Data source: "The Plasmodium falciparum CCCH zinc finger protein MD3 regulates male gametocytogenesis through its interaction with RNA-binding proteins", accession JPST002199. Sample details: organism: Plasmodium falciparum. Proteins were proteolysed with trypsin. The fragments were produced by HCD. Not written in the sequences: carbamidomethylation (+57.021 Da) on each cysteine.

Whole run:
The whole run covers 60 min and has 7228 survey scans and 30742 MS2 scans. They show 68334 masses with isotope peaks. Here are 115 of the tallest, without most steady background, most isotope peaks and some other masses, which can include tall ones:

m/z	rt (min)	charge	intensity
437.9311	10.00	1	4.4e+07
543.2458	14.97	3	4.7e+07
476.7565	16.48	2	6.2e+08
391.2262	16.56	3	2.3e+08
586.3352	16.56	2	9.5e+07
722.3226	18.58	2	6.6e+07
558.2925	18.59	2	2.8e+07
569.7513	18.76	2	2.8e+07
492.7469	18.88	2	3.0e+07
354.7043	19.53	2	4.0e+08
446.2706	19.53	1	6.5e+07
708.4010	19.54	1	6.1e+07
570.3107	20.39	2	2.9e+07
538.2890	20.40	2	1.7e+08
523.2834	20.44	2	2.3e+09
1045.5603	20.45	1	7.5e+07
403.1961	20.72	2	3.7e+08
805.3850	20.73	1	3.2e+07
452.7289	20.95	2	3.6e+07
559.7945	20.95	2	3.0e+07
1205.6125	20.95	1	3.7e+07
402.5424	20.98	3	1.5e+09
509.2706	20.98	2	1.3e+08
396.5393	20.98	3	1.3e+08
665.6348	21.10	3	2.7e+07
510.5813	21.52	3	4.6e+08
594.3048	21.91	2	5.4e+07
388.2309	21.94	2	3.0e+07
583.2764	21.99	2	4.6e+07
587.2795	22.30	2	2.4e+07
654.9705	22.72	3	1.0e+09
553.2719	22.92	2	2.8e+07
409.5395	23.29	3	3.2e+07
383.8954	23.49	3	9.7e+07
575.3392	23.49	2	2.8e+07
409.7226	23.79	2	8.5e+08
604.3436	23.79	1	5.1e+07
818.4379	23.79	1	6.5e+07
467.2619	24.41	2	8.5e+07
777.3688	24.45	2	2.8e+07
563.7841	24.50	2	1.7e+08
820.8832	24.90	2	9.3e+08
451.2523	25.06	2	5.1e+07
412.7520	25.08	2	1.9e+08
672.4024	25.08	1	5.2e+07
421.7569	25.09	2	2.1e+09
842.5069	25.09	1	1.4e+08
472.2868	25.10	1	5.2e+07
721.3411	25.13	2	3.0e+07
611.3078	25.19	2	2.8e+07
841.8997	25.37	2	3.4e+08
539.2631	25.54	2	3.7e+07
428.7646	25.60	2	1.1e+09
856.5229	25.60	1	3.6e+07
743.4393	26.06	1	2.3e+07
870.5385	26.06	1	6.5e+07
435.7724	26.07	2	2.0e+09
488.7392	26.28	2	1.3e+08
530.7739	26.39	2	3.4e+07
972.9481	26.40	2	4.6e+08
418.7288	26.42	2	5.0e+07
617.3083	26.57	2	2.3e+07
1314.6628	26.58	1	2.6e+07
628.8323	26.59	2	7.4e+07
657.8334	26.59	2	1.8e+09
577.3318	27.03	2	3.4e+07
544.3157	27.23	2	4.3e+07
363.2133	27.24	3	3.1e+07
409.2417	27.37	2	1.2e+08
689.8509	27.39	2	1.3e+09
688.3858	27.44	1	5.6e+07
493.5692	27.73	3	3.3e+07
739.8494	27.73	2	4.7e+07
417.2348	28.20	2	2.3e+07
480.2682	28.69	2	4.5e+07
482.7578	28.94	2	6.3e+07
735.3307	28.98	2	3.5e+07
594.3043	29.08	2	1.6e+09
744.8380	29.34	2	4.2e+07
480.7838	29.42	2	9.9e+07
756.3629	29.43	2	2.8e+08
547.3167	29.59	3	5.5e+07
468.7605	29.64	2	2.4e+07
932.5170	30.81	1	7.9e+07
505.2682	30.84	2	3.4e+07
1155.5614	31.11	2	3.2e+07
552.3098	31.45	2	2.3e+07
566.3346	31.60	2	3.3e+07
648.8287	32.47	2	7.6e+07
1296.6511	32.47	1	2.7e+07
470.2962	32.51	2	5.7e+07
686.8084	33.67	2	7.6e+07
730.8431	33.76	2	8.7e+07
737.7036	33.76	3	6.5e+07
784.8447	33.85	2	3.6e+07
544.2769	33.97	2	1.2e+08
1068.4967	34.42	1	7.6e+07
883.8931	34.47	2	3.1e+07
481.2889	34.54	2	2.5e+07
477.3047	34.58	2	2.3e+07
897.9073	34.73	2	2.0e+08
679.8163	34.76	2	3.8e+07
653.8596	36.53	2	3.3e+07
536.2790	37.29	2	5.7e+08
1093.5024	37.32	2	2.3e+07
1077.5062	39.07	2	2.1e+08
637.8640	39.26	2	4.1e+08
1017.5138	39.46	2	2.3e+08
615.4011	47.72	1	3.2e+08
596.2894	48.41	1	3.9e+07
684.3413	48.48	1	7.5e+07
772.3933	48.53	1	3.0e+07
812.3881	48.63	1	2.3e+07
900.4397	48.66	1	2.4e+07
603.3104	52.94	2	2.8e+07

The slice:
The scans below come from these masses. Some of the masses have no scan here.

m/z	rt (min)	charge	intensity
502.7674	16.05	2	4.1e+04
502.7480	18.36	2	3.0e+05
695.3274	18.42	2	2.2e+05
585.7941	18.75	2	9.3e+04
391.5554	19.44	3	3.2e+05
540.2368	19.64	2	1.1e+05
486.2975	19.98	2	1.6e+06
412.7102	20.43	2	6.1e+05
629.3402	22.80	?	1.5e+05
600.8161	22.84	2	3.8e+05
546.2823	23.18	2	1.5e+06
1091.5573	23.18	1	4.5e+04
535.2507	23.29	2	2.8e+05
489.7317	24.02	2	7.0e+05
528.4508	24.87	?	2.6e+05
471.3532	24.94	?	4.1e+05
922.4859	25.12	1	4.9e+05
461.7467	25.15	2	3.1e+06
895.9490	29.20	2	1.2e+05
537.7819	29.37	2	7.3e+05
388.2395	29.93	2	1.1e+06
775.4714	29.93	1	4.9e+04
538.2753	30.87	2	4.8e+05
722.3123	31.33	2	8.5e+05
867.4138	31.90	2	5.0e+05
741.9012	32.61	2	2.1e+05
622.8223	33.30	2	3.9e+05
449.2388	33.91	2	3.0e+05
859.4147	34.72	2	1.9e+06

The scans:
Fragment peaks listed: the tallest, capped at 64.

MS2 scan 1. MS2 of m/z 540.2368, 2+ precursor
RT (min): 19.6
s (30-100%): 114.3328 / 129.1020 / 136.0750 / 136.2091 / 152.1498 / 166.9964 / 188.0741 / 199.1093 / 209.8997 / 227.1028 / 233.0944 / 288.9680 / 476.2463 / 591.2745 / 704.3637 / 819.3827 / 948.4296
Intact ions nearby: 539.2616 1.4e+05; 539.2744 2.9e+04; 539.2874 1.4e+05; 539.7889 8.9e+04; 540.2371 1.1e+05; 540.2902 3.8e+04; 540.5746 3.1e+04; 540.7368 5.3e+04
What it could be:
- MEDLDAETR: confident
Explained peaks:
- 476.2463: y4
- 591.2745: y5
- 704.3637: y6
- 819.3827: y7
- 948.4296: y8
- 233.0944: a2

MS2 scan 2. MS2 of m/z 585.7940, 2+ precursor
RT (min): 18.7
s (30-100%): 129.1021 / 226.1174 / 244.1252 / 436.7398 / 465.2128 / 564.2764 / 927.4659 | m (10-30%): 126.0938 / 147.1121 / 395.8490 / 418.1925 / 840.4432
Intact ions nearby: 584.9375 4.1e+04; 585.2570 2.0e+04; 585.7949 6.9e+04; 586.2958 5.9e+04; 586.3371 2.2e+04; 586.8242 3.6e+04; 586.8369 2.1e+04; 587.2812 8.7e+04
What it could be:
- DKSYIVCTGK: confident
Explained peaks:
- 147.1121: y1
- 465.2128: y4
- 564.2764: y5
- 840.4432: y7
- 927.4659: y8
- 244.1252: b2
- 129.1021: y1-H2O
- 226.1174: b2-H2O

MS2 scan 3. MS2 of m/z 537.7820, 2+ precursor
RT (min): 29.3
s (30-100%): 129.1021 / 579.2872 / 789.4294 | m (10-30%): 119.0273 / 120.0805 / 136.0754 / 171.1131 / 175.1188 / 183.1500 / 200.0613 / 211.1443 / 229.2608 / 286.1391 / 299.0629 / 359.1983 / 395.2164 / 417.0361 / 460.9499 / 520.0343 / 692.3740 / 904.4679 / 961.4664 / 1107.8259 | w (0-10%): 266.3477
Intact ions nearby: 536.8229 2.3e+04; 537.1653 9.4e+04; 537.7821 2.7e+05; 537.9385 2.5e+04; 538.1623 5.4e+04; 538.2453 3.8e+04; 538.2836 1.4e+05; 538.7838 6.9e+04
What it could be:
- IGDPIQFER: confident
Explained peaks:
- 175.1188: y1
- 579.2872: y4
- 692.3740: y5
- 789.4294: y6
- 395.2164: y6++
- 961.4664: y8
- 171.1131: b2
- 286.1391: b3
- 183.1500: PI-CO internal
- 211.1443: PI internal
- 120.0805: imm F

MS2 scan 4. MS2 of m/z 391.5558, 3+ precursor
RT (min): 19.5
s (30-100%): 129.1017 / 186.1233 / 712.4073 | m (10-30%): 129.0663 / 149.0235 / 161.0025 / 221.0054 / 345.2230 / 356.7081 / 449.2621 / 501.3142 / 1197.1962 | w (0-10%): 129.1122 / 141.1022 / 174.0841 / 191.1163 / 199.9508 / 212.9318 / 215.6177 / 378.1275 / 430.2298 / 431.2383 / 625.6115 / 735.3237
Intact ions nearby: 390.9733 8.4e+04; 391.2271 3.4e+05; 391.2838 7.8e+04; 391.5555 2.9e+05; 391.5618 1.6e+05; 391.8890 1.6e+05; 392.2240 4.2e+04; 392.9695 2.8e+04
What it could be:
- GAFGKPNGVVAR: fairly confident
Explained peaks:
- 345.2230: y3
- 501.3142: y5
- 712.4073: y7
- 356.7081: y7++
- 449.2621: y9++
- 129.0663: b2
- 129.1122: imm R

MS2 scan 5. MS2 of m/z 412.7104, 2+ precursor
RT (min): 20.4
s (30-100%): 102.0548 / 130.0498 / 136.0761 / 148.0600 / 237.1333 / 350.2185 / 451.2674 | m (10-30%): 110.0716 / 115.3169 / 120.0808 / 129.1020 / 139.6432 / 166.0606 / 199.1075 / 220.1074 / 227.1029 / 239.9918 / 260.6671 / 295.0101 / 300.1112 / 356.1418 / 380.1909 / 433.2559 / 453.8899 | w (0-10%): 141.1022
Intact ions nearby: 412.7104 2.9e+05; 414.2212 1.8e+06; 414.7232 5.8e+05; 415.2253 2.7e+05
What it could be:
- VHITEEP: fairly confident
Explained peaks:
- 237.1333: b2
- 350.2185: b3
- 451.2674: b4
- 227.1029: y2-H2O
- 356.1418: y3-H2O
- 433.2559: b4-H2O
- 102.0548: imm E
- 110.0716: imm H

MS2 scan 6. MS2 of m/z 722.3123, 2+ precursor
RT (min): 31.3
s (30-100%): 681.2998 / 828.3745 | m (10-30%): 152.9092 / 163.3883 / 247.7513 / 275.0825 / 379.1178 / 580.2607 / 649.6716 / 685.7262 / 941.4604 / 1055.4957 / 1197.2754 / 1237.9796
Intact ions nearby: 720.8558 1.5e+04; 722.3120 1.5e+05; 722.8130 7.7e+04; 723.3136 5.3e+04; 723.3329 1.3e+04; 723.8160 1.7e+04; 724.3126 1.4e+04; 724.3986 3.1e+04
What it could be:
- CNNNIFTGMNMK: confident
Explained peaks:
- 580.2607: y5
- 681.2998: y6
- 828.3745: y7
- 941.4604: y8
- 1055.4957: y9
- 275.0825: b2

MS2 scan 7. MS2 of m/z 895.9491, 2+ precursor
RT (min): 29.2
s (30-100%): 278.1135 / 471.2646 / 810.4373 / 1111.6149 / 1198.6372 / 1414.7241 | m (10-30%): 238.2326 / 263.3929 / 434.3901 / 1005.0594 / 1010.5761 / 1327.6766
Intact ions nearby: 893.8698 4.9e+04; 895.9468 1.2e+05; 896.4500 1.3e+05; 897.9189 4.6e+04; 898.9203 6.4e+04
What it could be:
- YNVSESTISPIEAPQR: confident
Explained peaks:
- 471.2646: y4
- 810.4373: y7
- 1010.5761: y9
- 1111.6149: y10
- 1198.6372: y11
- 1327.6766: y12
- 1414.7241: y13
- 278.1135: b2

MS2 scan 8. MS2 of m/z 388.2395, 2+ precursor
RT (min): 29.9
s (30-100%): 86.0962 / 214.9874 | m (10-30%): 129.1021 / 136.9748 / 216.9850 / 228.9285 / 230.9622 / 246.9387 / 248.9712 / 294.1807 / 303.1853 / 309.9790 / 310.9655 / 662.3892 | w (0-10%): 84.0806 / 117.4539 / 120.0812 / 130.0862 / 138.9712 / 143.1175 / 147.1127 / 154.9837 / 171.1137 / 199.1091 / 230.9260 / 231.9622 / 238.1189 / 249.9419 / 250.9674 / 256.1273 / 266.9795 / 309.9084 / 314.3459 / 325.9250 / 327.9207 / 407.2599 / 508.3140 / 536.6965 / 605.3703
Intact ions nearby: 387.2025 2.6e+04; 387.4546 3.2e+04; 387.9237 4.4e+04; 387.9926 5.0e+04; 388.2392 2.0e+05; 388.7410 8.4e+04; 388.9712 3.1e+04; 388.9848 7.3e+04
What it could be:
- IGPTIFK: confident
Explained peaks:
- 147.1127: y1
- 294.1807: y2
- 407.2599: y3
- 508.3140: y4
- 605.3703: y5
- 303.1853: y5++
- 662.3892: y6
- 171.1137: b2
- 129.1021: y1-H2O
- 130.0862: y1-NH3
- 143.1175: a2
- 199.1091: PT internal
- 238.1189: GPT-H2O internal
- 256.1273: GPT internal
- 84.0806: imm K-NH3
- 86.0962: imm L/I
- 120.0812: imm F

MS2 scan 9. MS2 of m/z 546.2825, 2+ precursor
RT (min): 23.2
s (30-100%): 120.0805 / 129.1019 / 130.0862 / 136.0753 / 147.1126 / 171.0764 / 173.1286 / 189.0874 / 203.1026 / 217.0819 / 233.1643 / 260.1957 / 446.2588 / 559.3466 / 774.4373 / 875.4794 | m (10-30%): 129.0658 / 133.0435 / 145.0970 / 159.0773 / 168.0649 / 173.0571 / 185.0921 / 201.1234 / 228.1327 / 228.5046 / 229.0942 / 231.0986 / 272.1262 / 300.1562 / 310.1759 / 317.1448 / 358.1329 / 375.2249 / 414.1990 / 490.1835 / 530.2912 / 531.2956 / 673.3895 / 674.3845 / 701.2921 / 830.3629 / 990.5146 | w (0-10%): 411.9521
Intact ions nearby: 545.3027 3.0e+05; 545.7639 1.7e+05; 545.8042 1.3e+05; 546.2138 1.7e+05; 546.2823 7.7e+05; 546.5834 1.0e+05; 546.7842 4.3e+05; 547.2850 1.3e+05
What it could be:
- TDTTNIADIK: confident
Explained peaks:
- 147.1126: y1
- 260.1957: y2
- 375.2249: y3
- 446.2588: y4
- 559.3466: y5
- 673.3895: y6
- 774.4373: y7
- 875.4794: y8
- 990.5146: y9
- 217.0819: b2
- 129.1019: y1-H2O
- 130.0862: y1-NH3
- 189.0874: a2
- 185.0921: TT-H2O internal
- 203.1026: TT internal
- 228.1327: NI internal
- 300.1562: IAD internal
- 317.1448: TTN internal
- 414.1990: NIAD internal

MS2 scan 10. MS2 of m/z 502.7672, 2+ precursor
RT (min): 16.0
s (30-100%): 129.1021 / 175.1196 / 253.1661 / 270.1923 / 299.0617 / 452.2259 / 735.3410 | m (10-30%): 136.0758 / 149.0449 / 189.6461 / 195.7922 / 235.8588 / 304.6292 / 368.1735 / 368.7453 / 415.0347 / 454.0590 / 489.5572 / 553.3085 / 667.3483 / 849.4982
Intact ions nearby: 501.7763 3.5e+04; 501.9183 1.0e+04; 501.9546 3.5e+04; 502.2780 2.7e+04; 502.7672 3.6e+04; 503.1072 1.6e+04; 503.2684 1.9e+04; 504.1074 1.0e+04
What it could be:
- LRPADNYR: fairly confident
Explained peaks:
- 175.1196: y1
- 452.2259: y3
- 735.3410: y6
- 368.1735: y6++
- 270.1923: b2
- 553.3085: b5
- 667.3483: b6
- 253.1661: b2-NH3
- 136.0758: imm Y

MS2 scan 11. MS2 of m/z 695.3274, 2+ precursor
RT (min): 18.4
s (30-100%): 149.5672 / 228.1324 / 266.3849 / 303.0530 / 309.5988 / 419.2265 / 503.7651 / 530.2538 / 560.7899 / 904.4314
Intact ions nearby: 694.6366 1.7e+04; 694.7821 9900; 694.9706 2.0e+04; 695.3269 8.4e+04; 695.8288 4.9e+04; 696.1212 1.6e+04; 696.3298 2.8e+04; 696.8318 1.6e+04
What it could be:
- LNEEDELQGSQK: fairly confident
Explained peaks:
- 419.2265: y4
- 904.4314: y8
- 228.1324: b2
- 530.2538: y5-NH3

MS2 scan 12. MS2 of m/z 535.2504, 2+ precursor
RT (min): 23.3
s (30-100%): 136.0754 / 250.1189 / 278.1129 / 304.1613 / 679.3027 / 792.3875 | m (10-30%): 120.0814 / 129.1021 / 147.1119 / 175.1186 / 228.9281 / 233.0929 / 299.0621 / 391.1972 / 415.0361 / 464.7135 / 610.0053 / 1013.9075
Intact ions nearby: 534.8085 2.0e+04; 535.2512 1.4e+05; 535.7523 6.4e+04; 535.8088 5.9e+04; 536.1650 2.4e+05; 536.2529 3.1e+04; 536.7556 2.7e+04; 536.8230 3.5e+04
What it could be:
- NYIPYDER: confident
Explained peaks:
- 175.1186: y1
- 304.1613: y2
- 679.3027: y5
- 792.3875: y6
- 278.1129: b2
- 391.1972: b3
- 250.1189: a2
- 136.0754: imm Y

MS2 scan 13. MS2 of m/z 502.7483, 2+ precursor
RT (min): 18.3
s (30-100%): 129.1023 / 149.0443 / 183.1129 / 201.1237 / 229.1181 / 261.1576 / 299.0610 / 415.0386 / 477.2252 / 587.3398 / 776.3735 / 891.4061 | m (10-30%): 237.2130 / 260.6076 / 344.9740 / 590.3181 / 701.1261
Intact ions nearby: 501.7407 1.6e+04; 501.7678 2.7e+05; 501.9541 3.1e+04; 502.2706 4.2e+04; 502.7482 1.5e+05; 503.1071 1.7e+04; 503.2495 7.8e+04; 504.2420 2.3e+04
What it could be:
- IDADISENK: confident
Explained peaks:
- 261.1576: y2
- 477.2252: y4
- 590.3181: y5
- 776.3735: y7
- 891.4061: y8
- 229.1181: b2
- 129.1023: y1-H2O
- 201.1237: a2

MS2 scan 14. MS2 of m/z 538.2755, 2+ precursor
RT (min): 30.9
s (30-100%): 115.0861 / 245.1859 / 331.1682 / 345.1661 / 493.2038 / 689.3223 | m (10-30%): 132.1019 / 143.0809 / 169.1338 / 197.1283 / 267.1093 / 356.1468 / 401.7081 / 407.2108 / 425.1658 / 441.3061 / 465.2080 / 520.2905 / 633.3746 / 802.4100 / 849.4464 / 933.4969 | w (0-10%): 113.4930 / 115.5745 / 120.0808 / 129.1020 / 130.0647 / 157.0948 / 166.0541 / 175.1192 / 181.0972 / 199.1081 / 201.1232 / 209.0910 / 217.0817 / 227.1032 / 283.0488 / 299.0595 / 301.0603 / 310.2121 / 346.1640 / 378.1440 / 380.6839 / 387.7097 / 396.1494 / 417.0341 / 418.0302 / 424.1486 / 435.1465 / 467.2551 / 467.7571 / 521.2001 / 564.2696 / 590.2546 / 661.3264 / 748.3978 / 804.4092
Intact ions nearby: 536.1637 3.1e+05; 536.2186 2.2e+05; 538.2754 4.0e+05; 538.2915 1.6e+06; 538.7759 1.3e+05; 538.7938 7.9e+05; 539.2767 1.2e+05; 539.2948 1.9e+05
What it could be:
- EPTDILTMR: fairly confident
Explained peaks:
- 175.1192: y1
- 407.2108: y3
- 520.2905: y4
- 633.3746: y5
- 748.3978: y6
- 849.4464: y7
- 227.1032: b2
- 209.0910: b2-H2O
- 425.1658: b4-H2O
- 199.1081: a2

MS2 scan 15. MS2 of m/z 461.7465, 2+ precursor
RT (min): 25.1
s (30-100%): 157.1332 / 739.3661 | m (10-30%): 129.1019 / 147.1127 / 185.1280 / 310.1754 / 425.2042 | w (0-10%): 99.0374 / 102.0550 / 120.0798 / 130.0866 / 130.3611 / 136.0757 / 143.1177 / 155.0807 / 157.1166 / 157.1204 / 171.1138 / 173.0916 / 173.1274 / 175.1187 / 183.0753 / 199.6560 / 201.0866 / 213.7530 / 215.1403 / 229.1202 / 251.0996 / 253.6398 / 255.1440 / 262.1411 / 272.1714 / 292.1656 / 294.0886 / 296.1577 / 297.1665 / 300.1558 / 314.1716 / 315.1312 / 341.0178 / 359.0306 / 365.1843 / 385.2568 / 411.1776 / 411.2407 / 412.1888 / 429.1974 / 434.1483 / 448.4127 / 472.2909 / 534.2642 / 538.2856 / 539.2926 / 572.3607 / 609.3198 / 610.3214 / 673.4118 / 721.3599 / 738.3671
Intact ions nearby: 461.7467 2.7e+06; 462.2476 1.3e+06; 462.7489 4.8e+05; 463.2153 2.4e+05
What it could be:
- AIEALDYK: confident
Explained peaks:
- 147.1127: y1
- 310.1754: y2
- 425.2042: y3
- 538.2856: y4
- 609.3198: y5
- 738.3671: y6
- 185.1280: b2
- 314.1716: b3
- 129.1019: y1-H2O
- 130.0866: y1-NH3
- 292.1656: y2-H2O
- 296.1577: b3-H2O
- 157.1332: a2
- 173.0916: EA-CO internal
- 183.0753: EA-H2O internal
- 201.0866: EA internal
- 229.1202: LD internal
- 300.1558: ALD internal
- 429.1974: EALD internal
- 102.0550: imm E
- 136.0757: imm Y

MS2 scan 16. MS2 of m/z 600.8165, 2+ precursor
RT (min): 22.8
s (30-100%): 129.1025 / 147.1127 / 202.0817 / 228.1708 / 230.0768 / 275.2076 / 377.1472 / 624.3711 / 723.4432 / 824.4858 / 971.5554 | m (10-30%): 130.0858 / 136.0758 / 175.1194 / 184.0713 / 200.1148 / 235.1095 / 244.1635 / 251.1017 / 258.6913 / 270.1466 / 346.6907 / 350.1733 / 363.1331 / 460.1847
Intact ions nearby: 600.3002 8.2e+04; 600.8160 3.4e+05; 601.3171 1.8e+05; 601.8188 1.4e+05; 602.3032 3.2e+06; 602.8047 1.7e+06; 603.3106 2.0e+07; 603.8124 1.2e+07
What it could be:
- NDFTVSYVKK: confident
Explained peaks:
- 147.1127: y1
- 275.2076: y2
- 624.3711: y5
- 723.4432: y6
- 824.4858: y7
- 971.5554: y8
- 230.0768: b2
- 377.1472: b3
- 129.1025: y1-H2O
- 130.0858: y1-NH3
- 460.1847: b4-H2O
- 202.0817: a2
- 228.1708: VK internal
- 251.1017: SY internal
- 350.1733: VSY internal
- 136.0758: imm Y

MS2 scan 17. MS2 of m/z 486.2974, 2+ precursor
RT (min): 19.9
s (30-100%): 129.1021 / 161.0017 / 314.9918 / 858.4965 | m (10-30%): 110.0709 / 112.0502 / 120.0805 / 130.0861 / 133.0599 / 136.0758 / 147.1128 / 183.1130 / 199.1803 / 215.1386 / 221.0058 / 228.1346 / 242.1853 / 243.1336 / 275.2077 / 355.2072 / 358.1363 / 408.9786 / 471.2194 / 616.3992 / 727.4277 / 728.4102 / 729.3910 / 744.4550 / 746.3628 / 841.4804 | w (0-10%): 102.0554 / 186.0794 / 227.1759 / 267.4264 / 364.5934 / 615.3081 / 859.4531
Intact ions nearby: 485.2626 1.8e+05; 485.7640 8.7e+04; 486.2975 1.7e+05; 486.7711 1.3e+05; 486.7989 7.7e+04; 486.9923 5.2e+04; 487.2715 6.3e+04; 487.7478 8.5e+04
What it could be:
- LNQDLLKK: confident
Explained peaks:
- 147.1128: y1
- 275.2077: y2
- 616.3992: y5
- 744.4550: y6
- 858.4965: y7
- 228.1346: b2
- 471.2194: b4
- 129.1021: y1-H2O
- 130.0861: y1-NH3
- 727.4277: y6-NH3
- 841.4804: y7-NH3
- 358.1363: NQD internal

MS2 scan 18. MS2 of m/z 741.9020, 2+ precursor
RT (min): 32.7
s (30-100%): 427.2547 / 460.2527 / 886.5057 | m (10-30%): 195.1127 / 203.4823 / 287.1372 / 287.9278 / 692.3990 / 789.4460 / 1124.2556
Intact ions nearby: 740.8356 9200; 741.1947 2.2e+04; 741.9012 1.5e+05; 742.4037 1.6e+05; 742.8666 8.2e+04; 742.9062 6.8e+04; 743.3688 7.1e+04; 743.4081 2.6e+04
What it could be:
- GTQNPVPPPPAPPLT: fairly confident
Explained peaks:
- 427.2547: y4
- 692.3990: y7
- 789.4460: y8
- 886.5057: y9
- 287.1372: b3
- 195.1127: PP internal
- 460.2527: PPPPA internal

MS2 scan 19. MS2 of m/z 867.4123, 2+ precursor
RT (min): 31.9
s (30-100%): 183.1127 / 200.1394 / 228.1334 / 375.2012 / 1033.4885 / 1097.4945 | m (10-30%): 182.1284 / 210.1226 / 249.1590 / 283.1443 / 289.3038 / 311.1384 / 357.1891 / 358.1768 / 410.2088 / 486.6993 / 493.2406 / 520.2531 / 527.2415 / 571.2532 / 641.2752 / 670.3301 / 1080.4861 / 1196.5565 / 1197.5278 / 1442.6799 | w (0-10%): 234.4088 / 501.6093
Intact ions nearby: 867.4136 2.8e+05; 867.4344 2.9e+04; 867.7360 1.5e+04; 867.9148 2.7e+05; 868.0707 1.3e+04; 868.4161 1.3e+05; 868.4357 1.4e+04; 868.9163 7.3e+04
What it could be:
- QVFYVPTNDVNM(+15.99)YK: fairly confident
Explained peaks:
- 571.2532: y4
- 1097.4945: y9
- 1196.5565: y10
- 228.1334: b2
- 375.2012: b3
- 1033.4885: y9-CH4SO
- 210.1226: b2-H2O
- 357.1891: b3-H2O
- 358.1768: b3-NH3
- 520.2531: b4-H2O
- 200.1394: a2
- 283.1443: FY-CO internal
- 311.1384: FY internal
- 410.2088: VFY internal
- 527.2415: PTNDV internal

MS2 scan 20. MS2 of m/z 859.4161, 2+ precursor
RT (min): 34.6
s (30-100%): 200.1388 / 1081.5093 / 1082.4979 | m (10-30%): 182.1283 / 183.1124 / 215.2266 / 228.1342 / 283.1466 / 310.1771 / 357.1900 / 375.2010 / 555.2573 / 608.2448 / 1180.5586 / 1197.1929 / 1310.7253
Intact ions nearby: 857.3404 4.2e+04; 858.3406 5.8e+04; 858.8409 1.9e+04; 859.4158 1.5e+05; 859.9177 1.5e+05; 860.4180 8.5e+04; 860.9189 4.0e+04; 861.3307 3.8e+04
Compared with scan 19, the neutral mass is about 15.99 Da lighter. Shared peaks include that scan's b2 and b3. Shifted by that mass: scan 19's y4 to 555.2573, y9 to 1081.5093, y10 to 1180.5586.
What it could be:
- QVFYVPTNDVNMYK: fairly confident
Explained peaks:
- 310.1771: y2
- 555.2573: y4
- 1081.5093: y9
- 1180.5586: y10
- 228.1342: b2
- 375.2010: b3
- 357.1900: b3-H2O
- 200.1388: a2

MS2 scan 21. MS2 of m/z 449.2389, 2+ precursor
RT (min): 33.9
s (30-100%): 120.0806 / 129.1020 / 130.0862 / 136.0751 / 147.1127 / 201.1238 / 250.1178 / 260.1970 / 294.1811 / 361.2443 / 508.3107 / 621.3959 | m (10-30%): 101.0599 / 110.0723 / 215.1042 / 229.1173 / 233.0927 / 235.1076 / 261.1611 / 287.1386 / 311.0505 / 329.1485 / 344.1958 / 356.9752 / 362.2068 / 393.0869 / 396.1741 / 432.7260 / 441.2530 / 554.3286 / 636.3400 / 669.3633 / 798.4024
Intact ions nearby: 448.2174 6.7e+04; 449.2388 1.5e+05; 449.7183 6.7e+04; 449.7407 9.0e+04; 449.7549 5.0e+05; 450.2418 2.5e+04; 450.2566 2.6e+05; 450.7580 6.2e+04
What it could be:
- VEDLFFK: confident
Explained peaks:
- 147.1127: y1
- 294.1811: y2
- 441.2530: y3
- 554.3286: y4
- 669.3633: y5
- 798.4024: y6
- 229.1173: b2
- 129.1020: y1-H2O
- 130.0862: y1-NH3
- 201.1238: a2
- 120.0806: imm F

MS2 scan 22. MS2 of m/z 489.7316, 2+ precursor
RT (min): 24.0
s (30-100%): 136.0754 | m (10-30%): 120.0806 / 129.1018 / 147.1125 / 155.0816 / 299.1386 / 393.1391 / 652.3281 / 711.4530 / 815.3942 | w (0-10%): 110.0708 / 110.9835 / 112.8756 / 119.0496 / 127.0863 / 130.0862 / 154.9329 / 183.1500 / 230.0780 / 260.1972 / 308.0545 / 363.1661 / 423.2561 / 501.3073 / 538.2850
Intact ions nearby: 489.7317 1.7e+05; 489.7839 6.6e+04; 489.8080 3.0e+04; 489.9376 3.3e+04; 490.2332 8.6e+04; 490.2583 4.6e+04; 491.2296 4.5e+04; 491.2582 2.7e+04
What it could be:
- YYNDYLK: confident
Explained peaks:
- 147.1125: y1
- 260.1972: y2
- 423.2561: y3
- 538.2850: y4
- 652.3281: y5
- 815.3942: y6
- 129.1018: y1-H2O
- 130.0862: y1-NH3
- 299.1386: a2
- 230.0780: ND internal
- 393.1391: YND internal
- 136.0754: imm Y

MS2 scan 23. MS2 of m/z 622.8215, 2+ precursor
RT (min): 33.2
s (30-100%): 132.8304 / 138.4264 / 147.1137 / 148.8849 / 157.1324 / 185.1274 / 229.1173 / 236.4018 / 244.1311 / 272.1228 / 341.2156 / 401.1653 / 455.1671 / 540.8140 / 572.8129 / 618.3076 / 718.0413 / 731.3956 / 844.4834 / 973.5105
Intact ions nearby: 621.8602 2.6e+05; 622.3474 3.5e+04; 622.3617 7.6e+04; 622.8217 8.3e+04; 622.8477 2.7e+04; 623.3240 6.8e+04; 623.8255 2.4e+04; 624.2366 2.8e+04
What it could be:
- DGVEIINLEDK: confident
Explained peaks:
- 147.1137: y1
- 618.3076: y5
- 731.3956: y6
- 844.4834: y7
- 973.5105: y8
- 272.1228: b3
- 401.1653: b4
- 244.1311: a3
- 229.1173: VE internal
- 341.2156: IIN internal

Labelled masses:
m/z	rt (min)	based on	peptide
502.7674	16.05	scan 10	LRPADNYR
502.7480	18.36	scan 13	IDADISENK
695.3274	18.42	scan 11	LNEEDELQGSQK
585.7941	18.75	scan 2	DKSYIVCTGK
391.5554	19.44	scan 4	GAFGKPNGVVAR
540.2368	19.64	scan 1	MEDLDAETR
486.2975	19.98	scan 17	LNQDLLKK
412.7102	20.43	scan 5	VHITEEP
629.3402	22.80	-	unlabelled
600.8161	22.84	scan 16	NDFTVSYVKK
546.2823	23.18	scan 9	TDTTNIADIK
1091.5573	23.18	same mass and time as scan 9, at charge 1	TDTTNIADIK
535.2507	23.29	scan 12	NYIPYDER
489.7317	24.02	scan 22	YYNDYLK
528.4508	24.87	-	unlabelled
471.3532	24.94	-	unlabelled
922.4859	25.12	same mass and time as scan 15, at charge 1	AIEALDYK
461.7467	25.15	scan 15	AIEALDYK
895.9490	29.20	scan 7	YNVSESTISPIEAPQR
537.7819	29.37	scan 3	IGDPIQFER
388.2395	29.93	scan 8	IGPTIFK
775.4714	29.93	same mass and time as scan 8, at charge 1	IGPTIFK
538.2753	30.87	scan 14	EPTDILTMR
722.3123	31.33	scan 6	CNNNIFTGMNMK
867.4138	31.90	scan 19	QVFYVPTNDVNM(+15.99)YK
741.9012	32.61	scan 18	GTQNPVPPPPAPPLT
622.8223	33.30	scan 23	DGVEIINLEDK
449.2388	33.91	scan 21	VEDLFFK
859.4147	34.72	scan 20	QVFYVPTNDVNMYK